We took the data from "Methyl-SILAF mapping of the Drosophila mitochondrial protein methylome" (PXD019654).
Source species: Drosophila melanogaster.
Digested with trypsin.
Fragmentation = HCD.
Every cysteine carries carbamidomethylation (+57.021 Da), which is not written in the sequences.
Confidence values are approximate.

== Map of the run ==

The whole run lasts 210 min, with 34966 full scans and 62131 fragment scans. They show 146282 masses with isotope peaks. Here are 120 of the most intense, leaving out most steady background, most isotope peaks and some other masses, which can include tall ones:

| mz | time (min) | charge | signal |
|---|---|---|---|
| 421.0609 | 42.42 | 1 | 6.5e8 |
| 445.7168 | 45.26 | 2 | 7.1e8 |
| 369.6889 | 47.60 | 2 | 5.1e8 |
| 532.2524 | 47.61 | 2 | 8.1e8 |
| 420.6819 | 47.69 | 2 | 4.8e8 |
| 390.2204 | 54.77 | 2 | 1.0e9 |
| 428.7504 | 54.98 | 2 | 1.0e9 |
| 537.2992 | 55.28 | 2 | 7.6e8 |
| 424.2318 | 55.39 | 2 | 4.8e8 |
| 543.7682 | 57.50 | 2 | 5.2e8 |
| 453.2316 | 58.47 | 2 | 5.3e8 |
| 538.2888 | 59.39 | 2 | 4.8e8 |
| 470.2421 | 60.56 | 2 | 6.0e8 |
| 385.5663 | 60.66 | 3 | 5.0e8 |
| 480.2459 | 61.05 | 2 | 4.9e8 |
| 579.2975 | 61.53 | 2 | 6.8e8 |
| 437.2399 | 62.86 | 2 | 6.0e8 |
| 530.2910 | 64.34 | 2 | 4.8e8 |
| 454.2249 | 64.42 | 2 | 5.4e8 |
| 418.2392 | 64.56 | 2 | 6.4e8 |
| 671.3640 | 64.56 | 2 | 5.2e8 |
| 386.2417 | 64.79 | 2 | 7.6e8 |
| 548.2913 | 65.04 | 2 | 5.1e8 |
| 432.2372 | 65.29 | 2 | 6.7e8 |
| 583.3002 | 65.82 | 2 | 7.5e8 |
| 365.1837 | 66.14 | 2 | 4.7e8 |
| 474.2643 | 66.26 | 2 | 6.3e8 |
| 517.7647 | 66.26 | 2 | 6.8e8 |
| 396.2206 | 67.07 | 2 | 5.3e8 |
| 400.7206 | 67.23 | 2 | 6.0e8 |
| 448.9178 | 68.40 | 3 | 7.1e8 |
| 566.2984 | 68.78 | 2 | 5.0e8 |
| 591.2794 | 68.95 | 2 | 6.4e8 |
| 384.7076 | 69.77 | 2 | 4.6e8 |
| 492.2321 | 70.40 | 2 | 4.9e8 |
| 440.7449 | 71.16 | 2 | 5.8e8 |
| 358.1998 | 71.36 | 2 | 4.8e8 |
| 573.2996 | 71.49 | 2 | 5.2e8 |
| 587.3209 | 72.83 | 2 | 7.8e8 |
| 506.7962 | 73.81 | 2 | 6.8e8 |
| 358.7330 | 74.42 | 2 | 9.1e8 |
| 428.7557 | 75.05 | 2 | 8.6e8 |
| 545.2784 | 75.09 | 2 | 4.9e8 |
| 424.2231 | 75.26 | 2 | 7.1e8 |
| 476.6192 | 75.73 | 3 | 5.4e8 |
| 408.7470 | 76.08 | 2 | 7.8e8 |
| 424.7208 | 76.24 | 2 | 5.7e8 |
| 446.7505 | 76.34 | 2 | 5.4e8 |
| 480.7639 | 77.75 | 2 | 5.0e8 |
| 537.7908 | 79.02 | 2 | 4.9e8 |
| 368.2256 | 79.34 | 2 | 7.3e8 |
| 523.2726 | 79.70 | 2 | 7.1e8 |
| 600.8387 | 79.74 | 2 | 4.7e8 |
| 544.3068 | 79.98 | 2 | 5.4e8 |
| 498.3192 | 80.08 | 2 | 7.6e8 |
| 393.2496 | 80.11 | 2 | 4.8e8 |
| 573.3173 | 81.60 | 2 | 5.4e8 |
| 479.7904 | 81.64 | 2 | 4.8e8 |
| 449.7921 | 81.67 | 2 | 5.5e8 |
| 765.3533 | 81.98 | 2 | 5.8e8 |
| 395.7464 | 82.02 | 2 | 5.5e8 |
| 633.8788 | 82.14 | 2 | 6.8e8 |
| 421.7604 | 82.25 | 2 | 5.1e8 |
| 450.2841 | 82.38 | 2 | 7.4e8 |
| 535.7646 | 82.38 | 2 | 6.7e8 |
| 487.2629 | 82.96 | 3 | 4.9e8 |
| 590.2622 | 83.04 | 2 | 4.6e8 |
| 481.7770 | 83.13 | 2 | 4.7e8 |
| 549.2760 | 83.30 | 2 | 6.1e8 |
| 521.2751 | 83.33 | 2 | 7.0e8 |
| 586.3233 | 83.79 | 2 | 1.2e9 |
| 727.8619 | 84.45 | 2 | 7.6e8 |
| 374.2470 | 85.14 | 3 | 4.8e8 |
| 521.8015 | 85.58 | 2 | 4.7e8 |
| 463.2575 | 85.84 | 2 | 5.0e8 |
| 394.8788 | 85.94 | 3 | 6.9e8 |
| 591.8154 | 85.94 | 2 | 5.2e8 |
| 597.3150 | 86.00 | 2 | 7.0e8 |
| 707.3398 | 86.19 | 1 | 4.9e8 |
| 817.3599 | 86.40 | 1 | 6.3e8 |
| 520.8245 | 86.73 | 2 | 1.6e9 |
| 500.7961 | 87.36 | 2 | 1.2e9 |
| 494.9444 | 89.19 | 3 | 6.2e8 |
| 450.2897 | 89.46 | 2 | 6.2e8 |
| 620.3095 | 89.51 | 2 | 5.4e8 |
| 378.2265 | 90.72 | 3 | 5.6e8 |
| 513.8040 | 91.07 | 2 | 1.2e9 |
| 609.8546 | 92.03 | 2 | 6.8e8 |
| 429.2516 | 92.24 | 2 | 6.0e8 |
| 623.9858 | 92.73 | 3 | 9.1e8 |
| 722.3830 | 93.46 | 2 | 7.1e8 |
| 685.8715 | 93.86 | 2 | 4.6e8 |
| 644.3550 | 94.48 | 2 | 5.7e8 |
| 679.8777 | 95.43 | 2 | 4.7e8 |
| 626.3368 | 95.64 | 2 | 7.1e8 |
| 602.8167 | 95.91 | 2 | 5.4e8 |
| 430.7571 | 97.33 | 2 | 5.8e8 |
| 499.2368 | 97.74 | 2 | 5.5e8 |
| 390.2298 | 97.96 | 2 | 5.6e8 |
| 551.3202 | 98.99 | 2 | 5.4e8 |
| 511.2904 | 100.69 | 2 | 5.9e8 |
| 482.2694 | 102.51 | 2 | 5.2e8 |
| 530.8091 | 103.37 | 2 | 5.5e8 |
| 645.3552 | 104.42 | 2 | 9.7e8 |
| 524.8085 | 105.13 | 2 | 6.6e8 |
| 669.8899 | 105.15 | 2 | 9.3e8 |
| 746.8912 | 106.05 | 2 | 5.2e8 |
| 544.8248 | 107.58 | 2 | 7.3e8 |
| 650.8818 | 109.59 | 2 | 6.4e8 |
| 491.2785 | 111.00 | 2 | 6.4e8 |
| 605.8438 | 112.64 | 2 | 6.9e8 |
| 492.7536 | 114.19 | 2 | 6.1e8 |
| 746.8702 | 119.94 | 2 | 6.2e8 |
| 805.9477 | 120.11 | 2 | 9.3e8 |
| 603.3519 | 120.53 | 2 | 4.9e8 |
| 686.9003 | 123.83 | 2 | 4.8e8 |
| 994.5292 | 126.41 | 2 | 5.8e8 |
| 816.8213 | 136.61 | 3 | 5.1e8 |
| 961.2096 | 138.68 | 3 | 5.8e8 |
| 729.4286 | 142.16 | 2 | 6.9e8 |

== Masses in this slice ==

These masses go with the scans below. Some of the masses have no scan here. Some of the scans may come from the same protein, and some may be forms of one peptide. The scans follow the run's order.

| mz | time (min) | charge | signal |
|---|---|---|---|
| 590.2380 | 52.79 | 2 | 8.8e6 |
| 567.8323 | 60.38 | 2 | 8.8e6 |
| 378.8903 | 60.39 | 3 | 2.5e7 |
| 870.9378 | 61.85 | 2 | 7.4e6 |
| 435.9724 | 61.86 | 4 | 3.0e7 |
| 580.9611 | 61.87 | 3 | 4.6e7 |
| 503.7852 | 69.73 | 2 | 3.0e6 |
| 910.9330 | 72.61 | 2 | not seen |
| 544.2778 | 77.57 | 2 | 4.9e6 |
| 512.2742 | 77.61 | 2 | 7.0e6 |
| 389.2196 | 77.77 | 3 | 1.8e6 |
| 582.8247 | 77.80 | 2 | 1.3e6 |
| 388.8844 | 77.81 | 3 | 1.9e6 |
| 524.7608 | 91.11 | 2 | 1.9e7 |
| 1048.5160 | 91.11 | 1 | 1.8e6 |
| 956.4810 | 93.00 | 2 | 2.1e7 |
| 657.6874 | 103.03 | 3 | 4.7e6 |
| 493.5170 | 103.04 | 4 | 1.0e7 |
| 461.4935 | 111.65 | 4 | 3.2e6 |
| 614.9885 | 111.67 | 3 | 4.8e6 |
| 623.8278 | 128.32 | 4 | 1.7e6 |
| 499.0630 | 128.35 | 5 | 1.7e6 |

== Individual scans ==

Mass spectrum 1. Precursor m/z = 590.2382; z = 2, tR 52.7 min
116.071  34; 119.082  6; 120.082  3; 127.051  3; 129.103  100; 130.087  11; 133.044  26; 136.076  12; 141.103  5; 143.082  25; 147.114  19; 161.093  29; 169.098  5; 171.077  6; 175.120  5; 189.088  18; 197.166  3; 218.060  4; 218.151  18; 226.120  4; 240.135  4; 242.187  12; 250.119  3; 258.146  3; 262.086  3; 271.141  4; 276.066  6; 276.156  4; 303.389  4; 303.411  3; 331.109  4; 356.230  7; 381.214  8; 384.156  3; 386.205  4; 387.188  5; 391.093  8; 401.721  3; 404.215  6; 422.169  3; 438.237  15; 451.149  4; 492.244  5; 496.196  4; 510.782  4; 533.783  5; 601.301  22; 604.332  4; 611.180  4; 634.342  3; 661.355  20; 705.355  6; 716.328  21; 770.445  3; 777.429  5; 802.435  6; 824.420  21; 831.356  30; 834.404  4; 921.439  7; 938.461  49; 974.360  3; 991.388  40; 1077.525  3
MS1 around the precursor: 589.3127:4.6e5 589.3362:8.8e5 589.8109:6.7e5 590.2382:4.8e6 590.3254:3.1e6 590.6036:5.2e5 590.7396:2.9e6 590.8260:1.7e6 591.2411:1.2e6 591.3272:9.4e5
Putative IDs:
  STCDDYGYAK 99%
Matched peaks: 129.103: y1-18, 130.087: y1-17, 133.044: C(cam) immonium, 136.076: Y immonium, 147.114: y1, 161.093: a2, 171.077: b2-18, 189.088: b2, 218.151: y2, 331.109: b3-18, 381.214: y3, 384.156: int YGY, 391.093: int CDD, 438.237: y4, 451.149: int DDYG, 496.196: y8^2+, 601.301: y5, 716.328: y6, 831.356: y7, 974.360: y8-17, 991.388: y8
Likely co-fragmented peptide: LKNYGSIQEK/2 at m/z 590.33, with 242.187: b2, 276.156: y2, 356.230: b3, 404.215: y3, 604.332: y5, 661.355: y6, 824.420: y7, 938.461: y8

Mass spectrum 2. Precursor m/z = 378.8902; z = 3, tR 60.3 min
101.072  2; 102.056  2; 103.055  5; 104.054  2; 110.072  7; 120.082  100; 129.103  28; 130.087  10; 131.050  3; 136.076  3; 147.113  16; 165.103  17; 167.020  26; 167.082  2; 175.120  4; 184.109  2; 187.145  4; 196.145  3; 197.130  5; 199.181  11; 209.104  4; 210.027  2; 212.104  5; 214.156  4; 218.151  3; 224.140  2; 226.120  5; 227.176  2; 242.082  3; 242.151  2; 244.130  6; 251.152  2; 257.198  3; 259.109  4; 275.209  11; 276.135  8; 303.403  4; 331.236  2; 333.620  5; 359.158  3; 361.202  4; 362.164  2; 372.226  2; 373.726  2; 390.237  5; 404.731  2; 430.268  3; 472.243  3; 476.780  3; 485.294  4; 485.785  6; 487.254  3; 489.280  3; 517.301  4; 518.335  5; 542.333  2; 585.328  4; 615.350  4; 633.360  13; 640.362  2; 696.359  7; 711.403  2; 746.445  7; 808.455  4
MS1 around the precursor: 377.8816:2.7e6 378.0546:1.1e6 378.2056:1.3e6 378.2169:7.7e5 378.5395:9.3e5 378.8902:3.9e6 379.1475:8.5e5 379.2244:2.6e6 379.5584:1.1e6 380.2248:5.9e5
Putative IDs:
  FQLIDKDKK 99%
Matched peaks: 101.072: Q immonium, 120.082: F immonium, 129.103: y1-18, 130.087: y1-17, 147.113: y1, 199.181: int LI-28, 214.156: int QL-28, 227.176: int LI, 242.151: int QL, 244.130: int DK, 257.198: y2-18, 259.109: b2-17, 275.209: y2, 276.135: b2, 359.158: int DKD, 372.226: y3-18, 373.726: y6^2+, 390.237: y3, 430.268: y7^2+, 472.243: int IDKD, 485.294: y8-18^2+, 485.785: y8-17^2+, 487.254: int DKDK, 518.335: y4, 615.350: y5-18, 633.360: y5, 746.445: y6

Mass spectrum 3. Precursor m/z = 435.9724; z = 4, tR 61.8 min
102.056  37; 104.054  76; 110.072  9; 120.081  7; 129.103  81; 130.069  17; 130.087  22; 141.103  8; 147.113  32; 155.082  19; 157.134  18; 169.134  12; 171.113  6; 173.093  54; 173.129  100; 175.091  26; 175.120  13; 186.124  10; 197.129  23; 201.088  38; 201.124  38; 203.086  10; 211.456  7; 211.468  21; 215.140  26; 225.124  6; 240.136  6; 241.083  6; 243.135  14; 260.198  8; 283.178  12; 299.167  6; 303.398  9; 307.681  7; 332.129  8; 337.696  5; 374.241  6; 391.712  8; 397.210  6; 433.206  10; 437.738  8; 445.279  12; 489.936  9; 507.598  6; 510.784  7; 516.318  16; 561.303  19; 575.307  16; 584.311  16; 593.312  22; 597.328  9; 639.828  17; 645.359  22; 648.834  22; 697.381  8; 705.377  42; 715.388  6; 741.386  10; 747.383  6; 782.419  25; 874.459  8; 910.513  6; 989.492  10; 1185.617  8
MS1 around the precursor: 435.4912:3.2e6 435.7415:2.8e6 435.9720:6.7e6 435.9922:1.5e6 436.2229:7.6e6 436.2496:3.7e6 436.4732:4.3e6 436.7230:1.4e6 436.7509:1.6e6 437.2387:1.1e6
Putative IDs:
  MAELEEQKHEAANLK 99%
Matched peaks: 102.056: E immonium, 104.054: M immonium, 110.072: H immonium, 129.103: y1-18, 130.087: y1-17, 147.113: y1, 175.091: a2, 203.086: b2, 260.198: y2, 332.129: b3, 374.241: y3, 391.712: y7^2+, 445.279: y4, 510.784: y9-18^2+, 516.318: y5, 575.307: y10-18^2+, 584.311: y10^2+, 639.828: y11-18^2+, 645.359: y6, 648.834: y11^2+, 705.377: y12^2+, 782.419: y7, 910.513: y8
Likely co-fragmented peptide: SLAPGKPVDAEIKNGDK/4 at m/z 435.49, with 201.124: b2, 433.206: y4, 561.303: y5, 989.492: y9, 1185.617: y11

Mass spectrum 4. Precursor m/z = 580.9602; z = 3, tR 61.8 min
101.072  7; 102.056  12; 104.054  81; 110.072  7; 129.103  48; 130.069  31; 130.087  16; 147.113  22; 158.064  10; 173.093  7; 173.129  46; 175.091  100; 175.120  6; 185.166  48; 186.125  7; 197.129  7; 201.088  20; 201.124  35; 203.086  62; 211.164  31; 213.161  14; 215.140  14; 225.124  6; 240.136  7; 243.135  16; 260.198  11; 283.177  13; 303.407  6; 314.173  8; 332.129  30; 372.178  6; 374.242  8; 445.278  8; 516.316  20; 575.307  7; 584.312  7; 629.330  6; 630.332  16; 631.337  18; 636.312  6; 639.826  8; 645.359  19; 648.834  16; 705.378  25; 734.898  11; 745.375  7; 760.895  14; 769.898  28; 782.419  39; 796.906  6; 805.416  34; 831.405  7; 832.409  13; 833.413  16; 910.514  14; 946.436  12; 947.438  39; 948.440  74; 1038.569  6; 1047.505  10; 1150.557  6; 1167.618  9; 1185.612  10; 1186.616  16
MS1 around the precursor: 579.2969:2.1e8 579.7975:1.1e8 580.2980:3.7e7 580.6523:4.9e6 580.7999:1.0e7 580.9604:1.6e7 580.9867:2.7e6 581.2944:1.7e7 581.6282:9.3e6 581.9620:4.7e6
The same neutral mass as scan 3, at another charge and at about the same time. Recurring here: scan 3's y4, y5, y6, y7, y8, y10^2+, y11^2+ and y12^2+.
Putative IDs:
  MAELEEQKHEAANLK 99%
Matched peaks: 101.072: Q immonium, 102.056: E immonium, 104.054: M immonium, 110.072: H immonium, 129.103: y1-18, 130.087: y1-17, 147.113: y1, 173.093: int AE-28, 175.091: a2, 201.088: int AE, 203.086: b2, 215.140: int EL-28, 225.124: int EL-18, 243.135: int EL, 260.198: y2, 314.173: int AEL, 332.129: b3, 372.178: int ELE, 374.242: y3, 445.278: y4, 516.316: y5, 575.307: y10-18^2+, 584.312: y10^2+, 639.826: y11-18^2+, 645.359: y6, 648.834: y11^2+, 705.378: y12^2+, 760.895: y13-18^2+, 769.898: y13^2+, 782.419: y7, 796.906: y14-17^2+, 805.416: y14^2+, 910.514: y8, 1038.569: y9, 1167.618: y10

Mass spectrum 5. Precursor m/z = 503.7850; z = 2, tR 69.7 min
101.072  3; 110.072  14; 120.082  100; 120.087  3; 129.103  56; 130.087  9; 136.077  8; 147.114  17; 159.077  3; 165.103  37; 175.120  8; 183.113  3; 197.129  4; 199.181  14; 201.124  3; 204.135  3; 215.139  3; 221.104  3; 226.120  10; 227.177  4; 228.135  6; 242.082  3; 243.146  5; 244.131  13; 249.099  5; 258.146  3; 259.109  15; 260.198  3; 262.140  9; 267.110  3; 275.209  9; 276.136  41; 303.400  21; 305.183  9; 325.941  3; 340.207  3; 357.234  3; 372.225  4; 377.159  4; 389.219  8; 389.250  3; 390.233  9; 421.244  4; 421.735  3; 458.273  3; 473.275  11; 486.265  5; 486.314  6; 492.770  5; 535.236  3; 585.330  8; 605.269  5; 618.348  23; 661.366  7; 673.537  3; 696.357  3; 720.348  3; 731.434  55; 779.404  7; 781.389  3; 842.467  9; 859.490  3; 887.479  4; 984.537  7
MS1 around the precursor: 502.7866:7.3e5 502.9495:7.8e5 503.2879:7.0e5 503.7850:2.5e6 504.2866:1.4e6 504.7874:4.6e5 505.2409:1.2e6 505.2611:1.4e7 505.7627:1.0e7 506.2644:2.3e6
Compared with scan 2, the neutral mass is about 128.09 Da lighter. Shared peaks include scan 2's b2 and y1. Shifted by that mass: scan 2's y3 to 262.140 (y2 here), y4 to 390.233 (y3 here), y6 to 618.348 (y5 here).
Putative IDs:
  FQLIDKDK 99%
Matched peaks: 101.072: Q immonium, 120.082: F immonium, 129.103: y1-18, 130.087: y1-17, 147.114: y1, 199.181: int LI-28, 227.177: int LI, 244.131: y2-18, 259.109: b2-17, 262.140: y2, 276.136: b2, 372.225: y3-18, 389.219: b3, 390.233: y3, 421.244: y7-18^2+, 421.735: y7-17^2+, 618.348: y5, 731.434: y6, 842.467: y7-17, 859.490: y7

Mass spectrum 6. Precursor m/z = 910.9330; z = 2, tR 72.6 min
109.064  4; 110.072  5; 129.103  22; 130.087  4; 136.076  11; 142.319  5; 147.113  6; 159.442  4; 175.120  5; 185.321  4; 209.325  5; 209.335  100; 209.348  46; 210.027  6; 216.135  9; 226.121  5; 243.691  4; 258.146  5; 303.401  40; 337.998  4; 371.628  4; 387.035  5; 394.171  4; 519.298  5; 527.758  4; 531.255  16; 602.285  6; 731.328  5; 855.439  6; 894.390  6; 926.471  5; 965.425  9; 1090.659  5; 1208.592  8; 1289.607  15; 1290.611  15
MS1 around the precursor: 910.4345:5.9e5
Putative IDs:
  SGSKGNPQVAYEYYEK isolated at M+1 90%
Matched peaks: 129.103: y1-18, 130.087: y1-17, 136.076: Y immonium, 147.113: y1, 258.146: y2-18, 531.255: b6, 602.285: y4, 731.328: y5, 855.439: b9, 894.390: y6, 926.471: b10, 965.425: y7, 1289.607: y10, 1290.611: y10 isotope

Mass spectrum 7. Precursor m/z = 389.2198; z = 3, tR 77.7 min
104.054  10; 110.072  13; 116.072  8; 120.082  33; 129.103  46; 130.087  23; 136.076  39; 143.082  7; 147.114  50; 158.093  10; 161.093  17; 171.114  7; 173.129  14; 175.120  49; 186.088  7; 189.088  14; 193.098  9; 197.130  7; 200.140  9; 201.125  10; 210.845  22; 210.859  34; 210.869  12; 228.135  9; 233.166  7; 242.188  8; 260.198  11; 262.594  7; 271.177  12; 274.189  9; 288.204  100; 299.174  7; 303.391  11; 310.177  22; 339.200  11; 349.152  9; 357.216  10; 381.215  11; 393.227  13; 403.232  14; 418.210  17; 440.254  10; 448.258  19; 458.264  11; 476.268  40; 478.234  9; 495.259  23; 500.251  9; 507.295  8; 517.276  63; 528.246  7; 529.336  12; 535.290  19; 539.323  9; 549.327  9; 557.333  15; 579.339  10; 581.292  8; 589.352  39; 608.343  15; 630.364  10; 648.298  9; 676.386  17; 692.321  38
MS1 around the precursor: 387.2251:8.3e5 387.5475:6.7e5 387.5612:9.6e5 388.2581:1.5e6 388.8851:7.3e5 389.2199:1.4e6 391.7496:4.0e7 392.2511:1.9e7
Putative IDs:
  KGYVSINDIR isolated at M+1 99%
Matched peaks: 136.076: Y immonium, 158.093: y1-17, 175.120: y1, 271.177: y2-17, 288.204: y2, 403.232: y3, 448.258: b4, 500.251: y4-17, 507.295: a5, 517.276: y4, 535.290: b5, 630.364: y5

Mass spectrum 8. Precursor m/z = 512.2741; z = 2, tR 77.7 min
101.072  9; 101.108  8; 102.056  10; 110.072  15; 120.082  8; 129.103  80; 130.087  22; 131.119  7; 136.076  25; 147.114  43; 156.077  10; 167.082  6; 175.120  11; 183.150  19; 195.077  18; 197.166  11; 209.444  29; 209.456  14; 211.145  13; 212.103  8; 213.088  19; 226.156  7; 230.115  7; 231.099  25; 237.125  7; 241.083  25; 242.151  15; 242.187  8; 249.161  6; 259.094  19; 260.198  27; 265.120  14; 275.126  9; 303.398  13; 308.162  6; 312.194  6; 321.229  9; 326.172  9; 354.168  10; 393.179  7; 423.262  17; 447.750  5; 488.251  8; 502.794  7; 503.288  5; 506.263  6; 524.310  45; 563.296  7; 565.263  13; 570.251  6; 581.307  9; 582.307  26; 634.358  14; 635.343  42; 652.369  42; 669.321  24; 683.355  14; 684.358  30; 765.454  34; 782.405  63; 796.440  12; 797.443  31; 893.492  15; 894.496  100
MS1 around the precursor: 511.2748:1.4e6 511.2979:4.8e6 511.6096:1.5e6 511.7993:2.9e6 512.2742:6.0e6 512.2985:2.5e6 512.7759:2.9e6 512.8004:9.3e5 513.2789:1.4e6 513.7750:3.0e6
Putative IDs:
  EEIQTYIK 99%
Matched peaks: 101.072: Q immonium, 101.108: K immonium, 102.056: a1, 129.103: y1-18, 130.087: y1-17, 136.076: Y immonium, 147.114: y1, 212.103: int QT-18, 230.115: int QT, 231.099: a2, 237.125: int TY-28, 241.083: b2-18, 242.151: int IQ, 242.187: y2-18, 259.094: b2, 260.198: y2, 265.120: int TY, 354.168: b3-18, 393.179: int QTY, 423.262: y3, 447.750: y7^2+, 506.263: int IQTY, 524.310: y4, 634.358: y5-18, 635.343: y5-17, 652.369: y5, 765.454: y6, 894.496: y7
Likely co-fragmented peptide: KPLTPYFR/2 at m/z 511.30, with 175.120: y1, 226.156: b2, 582.307: y4, 683.355: y5, 796.440: y6, 893.492: y7

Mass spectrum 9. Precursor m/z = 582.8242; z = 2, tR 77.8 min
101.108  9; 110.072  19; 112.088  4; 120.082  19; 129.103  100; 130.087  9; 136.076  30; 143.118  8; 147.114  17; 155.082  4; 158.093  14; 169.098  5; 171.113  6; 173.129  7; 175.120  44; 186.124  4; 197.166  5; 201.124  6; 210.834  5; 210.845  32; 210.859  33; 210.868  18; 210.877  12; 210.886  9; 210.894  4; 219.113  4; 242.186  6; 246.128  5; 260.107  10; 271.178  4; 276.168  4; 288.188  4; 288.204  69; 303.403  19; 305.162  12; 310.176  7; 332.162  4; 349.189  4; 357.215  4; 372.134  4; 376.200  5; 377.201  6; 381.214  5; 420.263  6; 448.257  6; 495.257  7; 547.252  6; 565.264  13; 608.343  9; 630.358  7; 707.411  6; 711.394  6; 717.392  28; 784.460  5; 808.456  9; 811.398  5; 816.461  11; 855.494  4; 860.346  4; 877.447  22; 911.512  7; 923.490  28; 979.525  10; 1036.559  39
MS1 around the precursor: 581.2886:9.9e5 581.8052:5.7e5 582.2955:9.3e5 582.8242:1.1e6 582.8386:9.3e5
Putative IDs:
  KGYVSINDIR 99%
Matched peaks: 101.108: a1, 112.088: R-17 immonium, 136.076: Y immonium, 158.093: y1-17, 169.098: b2-17, 175.120: y1, 186.124: b2, 271.178: y2-17, 288.204: y2, 332.162: b3-17, 349.189: b3, 420.263: a4, 448.257: b4, 630.358: y5, 717.392: y6, 816.461: y7, 877.447: b8, 979.525: y8
Likely co-fragmented peptide: KLDTVINAYK/2 at m/z 582.84, with 147.114: y1, 242.186: b2, 310.176: y2, 357.215: b3, 381.214: y3, 495.257: y4, 608.343: y5, 707.411: y6, 784.460: b7, 808.456: y7, 855.494: b8, 923.490: y8

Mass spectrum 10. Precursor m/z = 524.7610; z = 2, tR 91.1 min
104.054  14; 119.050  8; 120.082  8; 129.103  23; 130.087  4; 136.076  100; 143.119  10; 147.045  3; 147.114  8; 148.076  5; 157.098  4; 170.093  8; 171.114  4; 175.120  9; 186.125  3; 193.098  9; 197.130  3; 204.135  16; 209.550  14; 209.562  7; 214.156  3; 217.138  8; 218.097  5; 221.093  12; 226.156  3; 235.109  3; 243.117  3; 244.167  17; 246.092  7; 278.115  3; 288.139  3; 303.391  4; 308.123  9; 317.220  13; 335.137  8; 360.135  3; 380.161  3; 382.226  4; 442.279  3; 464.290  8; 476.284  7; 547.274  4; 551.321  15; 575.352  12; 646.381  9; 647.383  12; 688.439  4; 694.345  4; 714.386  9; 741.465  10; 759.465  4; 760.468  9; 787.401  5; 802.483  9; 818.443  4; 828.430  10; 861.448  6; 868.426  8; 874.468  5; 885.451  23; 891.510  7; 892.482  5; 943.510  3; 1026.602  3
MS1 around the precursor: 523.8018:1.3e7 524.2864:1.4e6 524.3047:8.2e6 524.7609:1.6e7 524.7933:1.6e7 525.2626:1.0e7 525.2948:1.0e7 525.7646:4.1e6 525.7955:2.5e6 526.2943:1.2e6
Putative IDs:
  YGNYSFLGK 99%
Matched peaks: 120.082: F immonium, 129.103: y1-18, 130.087: y1-17, 136.076: Y immonium, 143.119: int LG-28, 147.114: y1, 171.114: int LG, 186.125: y2-18, 193.098: a2, 204.135: y2, 221.093: b2, 235.109: int SF, 278.115: int NY, 317.220: y3, 335.137: b3, 464.290: y4, 551.321: y5, 714.386: y6, 828.430: y7, 868.426: y8-17, 885.451: y8

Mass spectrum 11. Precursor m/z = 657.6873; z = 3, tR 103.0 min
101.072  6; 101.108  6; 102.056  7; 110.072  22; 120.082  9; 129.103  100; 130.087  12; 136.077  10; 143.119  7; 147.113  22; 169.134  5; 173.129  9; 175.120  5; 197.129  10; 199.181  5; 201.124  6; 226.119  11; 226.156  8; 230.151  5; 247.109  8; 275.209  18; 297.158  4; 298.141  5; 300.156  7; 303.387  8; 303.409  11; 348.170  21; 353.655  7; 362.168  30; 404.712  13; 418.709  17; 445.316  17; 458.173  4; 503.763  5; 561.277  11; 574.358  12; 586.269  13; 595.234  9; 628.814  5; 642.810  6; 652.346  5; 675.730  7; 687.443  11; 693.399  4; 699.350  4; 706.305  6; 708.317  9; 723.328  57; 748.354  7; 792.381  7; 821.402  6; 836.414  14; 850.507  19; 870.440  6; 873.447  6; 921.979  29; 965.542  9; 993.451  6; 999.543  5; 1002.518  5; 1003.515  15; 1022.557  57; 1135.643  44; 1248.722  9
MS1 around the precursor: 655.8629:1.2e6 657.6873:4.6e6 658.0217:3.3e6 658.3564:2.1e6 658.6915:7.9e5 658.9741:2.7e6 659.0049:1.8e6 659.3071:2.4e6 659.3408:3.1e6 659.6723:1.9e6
Putative IDs:
  KPEACHLLGDYLEGIKK 99%
Matched peaks: 101.108: a1, 102.056: E immonium, 110.072: H immonium, 129.103: y1-18, 130.087: y1-17, 136.077: Y immonium, 147.113: y1, 226.156: b2, 275.209: y2, 298.141: int PEA, 300.156: int LEG, 353.655: b6-17^2+, 362.168: b6^2+, 418.709: b7^2+, 445.316: y4, 458.173: int PEAC, 503.763: b9^2+, 561.277: b10^2+, 574.358: y5, 586.269: b5, 595.234: int PEACH, 642.810: b11^2+, 687.443: y6, 693.399: y12^2+, 699.350: b12^2+, 706.305: b6-17, 708.317: int PEACHL, 723.328: b6, 792.381: b14^2+, 836.414: b7, 850.507: y7, 873.447: y15^2+, 921.979: y16^2+, 965.542: y8, 1022.557: y9, 1135.643: y10, 1248.722: y11

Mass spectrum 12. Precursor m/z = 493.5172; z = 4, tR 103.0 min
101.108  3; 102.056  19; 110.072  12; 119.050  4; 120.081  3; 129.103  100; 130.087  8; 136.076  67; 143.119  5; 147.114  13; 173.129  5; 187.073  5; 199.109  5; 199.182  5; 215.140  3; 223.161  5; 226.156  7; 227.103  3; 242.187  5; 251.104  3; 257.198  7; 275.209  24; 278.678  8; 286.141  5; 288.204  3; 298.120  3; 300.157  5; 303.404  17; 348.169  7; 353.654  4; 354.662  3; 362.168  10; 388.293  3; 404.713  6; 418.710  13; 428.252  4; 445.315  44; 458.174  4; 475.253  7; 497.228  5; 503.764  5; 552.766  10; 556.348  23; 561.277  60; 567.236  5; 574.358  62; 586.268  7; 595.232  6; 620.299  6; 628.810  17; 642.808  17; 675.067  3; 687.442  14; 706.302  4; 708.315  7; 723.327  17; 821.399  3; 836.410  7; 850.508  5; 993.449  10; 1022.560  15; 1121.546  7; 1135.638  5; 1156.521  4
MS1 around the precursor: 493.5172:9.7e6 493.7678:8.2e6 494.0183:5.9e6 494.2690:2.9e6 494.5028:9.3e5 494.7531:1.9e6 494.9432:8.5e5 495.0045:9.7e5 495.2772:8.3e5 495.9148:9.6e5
Same neutral mass as scan 11, at another charge and at about the same time. Shared peaks include scan 11's y1, y2, y4, y5, y6, y7, y9 and y10.
Putative IDs:
  KPEACHLLGDYLEGIKK 99%
Matched peaks: 101.108: a1, 102.056: E immonium, 110.072: H immonium, 129.103: y1-18, 130.087: y1-17, 136.076: Y immonium, 147.114: y1, 187.073: int EG, 199.109: int PE-28, 223.161: y4^2+, 226.156: b2, 227.103: int PE, 242.187: int IK, 257.198: y2-18, 275.209: y2, 278.678: y5-18^2+, 286.141: int LGD, 300.157: int LEG, 353.654: b6-17^2+, 362.168: b6^2+, 388.293: y3, 418.710: b7^2+, 428.252: int EGIK, 445.315: y4, 458.174: int PEAC, 475.253: b8^2+, 503.764: b9^2+, 552.766: b10-17^2+, 556.348: y5-18, 561.277: b10^2+, 574.358: y5, 586.268: b5, 595.232: int PEACH, 642.808: b11^2+, 687.442: y6, 706.302: b6-17, 708.315: int PEACHL, 723.327: b6, 836.410: b7, 850.508: y7, 1022.560: y9, 1121.546: b10, 1135.638: y10

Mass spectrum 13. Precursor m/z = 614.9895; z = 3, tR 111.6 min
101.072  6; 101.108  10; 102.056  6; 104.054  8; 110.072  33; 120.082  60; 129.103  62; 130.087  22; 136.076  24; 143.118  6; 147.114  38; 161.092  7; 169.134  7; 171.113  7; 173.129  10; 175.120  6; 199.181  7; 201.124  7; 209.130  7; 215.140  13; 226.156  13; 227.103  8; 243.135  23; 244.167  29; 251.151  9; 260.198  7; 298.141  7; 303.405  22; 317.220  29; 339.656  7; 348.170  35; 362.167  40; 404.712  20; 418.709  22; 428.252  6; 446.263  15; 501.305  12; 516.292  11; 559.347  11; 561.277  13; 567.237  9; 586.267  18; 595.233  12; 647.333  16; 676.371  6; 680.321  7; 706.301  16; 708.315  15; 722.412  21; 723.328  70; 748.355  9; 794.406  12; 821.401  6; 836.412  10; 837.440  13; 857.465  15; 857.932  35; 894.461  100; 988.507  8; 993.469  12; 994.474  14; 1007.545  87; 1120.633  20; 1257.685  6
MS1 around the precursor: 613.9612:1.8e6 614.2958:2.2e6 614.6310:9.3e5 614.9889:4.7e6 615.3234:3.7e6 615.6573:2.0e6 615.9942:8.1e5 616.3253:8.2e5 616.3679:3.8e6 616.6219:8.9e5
Against scan 12, this peptide measures about 128.09 Da lighter. The peaks in common include that scan's b2, b5, b6, b6^2+, b7, b7^2+, b10^2+ and y1. Moved by the same mass: scan 12's y3 to 260.198 (y2 here), y4 to 317.220 (y3 here), y5 to 446.263 (y4 here), y6 to 559.347 (y5 here), y7 to 722.412 (y6 here).
Putative IDs:
  KPEACHLLGDYLEGIK 99%
Matched peaks: 101.108: a1, 102.056: E immonium, 110.072: H immonium, 129.103: y1-18, 130.087: y1-17, 136.076: Y immonium, 143.118: int LG-28, 147.114: y1, 171.113: int LG, 209.130: b2-17, 215.140: int LE-28, 226.156: b2, 227.103: int PE, 243.135: int LE, 251.151: int HL, 260.198: y2, 298.141: int PEA, 317.220: y3, 362.167: b6^2+, 418.709: b7^2+, 428.252: y4-18, 446.263: y4, 559.347: y5, 561.277: b10^2+, 586.267: b5, 595.233: int PEACH, 706.301: b6-17, 708.315: int PEACHL, 722.412: y6, 723.328: b6, 836.412: b7, 837.440: y7, 857.932: y15^2+, 894.461: y8, 988.507: b9-18, 1007.545: y9, 1120.633: y10, 1257.685: y11

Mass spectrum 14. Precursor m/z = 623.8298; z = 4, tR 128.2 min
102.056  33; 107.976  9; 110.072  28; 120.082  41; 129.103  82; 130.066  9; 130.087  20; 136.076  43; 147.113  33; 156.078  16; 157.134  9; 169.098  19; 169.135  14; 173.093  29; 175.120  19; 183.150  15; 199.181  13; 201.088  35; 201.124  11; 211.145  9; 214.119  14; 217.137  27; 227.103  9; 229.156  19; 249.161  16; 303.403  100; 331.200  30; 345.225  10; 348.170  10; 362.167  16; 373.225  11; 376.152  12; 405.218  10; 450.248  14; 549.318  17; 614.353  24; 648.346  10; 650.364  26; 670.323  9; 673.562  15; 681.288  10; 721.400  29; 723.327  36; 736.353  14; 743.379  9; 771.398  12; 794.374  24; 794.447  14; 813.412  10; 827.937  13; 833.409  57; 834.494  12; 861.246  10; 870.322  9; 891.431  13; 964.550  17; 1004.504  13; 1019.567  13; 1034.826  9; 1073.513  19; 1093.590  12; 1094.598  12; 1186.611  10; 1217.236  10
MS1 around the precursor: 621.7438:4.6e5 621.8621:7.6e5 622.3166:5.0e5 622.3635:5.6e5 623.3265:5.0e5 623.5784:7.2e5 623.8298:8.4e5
Putative IDs:
  KPEACHLLGDYLEGIKKDFEK isolated at M+2 90%
Matched peaks: 102.056: E immonium, 110.072: H immonium, 120.082: F immonium, 129.103: y1-18, 130.087: y1-17, 136.076: Y immonium, 147.113: y1, 169.098: b3-18^2+, 362.167: b6^2+, 405.218: y3-18, 723.327: b6, 771.398: y13^2+, 794.447: y6, 827.937: y14^2+, 964.550: y8, 1093.590: y9, 1094.598: y9 isotope

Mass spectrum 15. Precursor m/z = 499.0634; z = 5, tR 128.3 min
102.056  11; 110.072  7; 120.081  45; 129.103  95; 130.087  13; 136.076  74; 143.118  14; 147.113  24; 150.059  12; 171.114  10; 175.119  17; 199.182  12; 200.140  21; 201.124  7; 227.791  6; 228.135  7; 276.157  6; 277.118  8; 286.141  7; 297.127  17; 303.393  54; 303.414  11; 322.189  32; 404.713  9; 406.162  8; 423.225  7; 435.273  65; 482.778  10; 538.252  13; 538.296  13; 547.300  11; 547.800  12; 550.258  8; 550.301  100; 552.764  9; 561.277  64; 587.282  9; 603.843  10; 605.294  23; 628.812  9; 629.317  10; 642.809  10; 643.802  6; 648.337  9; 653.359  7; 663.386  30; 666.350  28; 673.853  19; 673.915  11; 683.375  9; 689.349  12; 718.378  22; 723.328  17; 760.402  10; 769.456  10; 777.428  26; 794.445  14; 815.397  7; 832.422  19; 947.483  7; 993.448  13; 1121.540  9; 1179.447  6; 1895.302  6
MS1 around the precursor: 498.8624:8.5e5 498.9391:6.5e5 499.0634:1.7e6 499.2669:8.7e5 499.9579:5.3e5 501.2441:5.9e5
Putative IDs:
  KPEACHLLGDYLEGIKKDFEK isolated at M+1 99%
Matched peaks: 102.056: E immonium, 110.072: H immonium, 120.081: F immonium, 129.103: y1-18, 130.087: y1-17, 136.076: Y immonium, 147.113: y1, 276.157: y2, 286.141: int LGD, 322.189: y8^3+, 423.225: y3, 482.778: y8^2+, 538.252: y4, 538.296: y9-18^2+, 547.300: y9^2+, 547.800: y9^2+ isotope, 552.764: b10-17^2+, 561.277: b10^2+, 603.843: y10^2+, 642.809: b11^2+, 648.337: y5-18, 666.350: y5, 723.328: b6, 794.445: y6, 1121.540: b10

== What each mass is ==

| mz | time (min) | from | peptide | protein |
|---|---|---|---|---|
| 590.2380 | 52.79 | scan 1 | STCDDYGYAK | Coa7 |
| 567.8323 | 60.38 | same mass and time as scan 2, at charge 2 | FQLIDKDKK | Gpo1 |
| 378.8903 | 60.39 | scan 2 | FQLIDKDKK | Gpo1 |
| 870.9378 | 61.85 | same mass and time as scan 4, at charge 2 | MAELEEQKHEAANLK | Gpo1 |
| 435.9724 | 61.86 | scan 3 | MAELEEQKHEAANLK | Gpo1 |
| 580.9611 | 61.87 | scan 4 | MAELEEQKHEAANLK | Gpo1 |
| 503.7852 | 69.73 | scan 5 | FQLIDKDK | Gpo1 |
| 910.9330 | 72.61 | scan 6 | SGSKGNPQVAYEYYEK isolated at M+1 | Coa7 |
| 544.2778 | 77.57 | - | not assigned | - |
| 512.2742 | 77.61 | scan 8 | EEIQTYIK | Gpo1 |
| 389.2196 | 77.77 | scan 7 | KGYVSINDIR isolated at M+1 | Gpo1 |
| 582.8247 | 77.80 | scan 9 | KGYVSINDIR | Gpo1 |
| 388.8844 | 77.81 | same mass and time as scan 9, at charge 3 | KGYVSINDIR | Gpo1 |
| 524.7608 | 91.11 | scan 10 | YGNYSFLGK | Coa7 |
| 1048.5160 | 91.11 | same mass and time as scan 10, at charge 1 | YGNYSFLGK | Coa7 |
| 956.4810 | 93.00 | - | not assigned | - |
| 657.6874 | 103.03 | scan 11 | KPEACHLLGDYLEGIKK | Coa7 |
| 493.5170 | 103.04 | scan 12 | KPEACHLLGDYLEGIKK | Coa7 |
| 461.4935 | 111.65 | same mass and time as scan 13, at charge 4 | KPEACHLLGDYLEGIK | Coa7 |
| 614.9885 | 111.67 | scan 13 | KPEACHLLGDYLEGIK | Coa7 |
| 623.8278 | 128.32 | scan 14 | KPEACHLLGDYLEGIKKDFEK isolated at M+2 | Coa7 |
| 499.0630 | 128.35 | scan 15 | KPEACHLLGDYLEGIKKDFEK isolated at M+1 | Coa7 |

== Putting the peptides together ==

- Scans 1, 6, 10, 11, 12, 13, 14 and 15: 6 peptides of Cytochrome c oxidase assembly factor 7 homolog (Coa7, Q9W5N0). These scans cover residues 31-51, 58-67, 72-80 and 83-98 of its 266 residues.
- Scans 2, 3, 4, 5, 7, 8 and 9: 5 peptides of Glycerol-3-phosphate dehydrogenase (Gpo1, Q7K569). These scans cover residues 617-624, 626-643 and 699-713 of its 724 residues.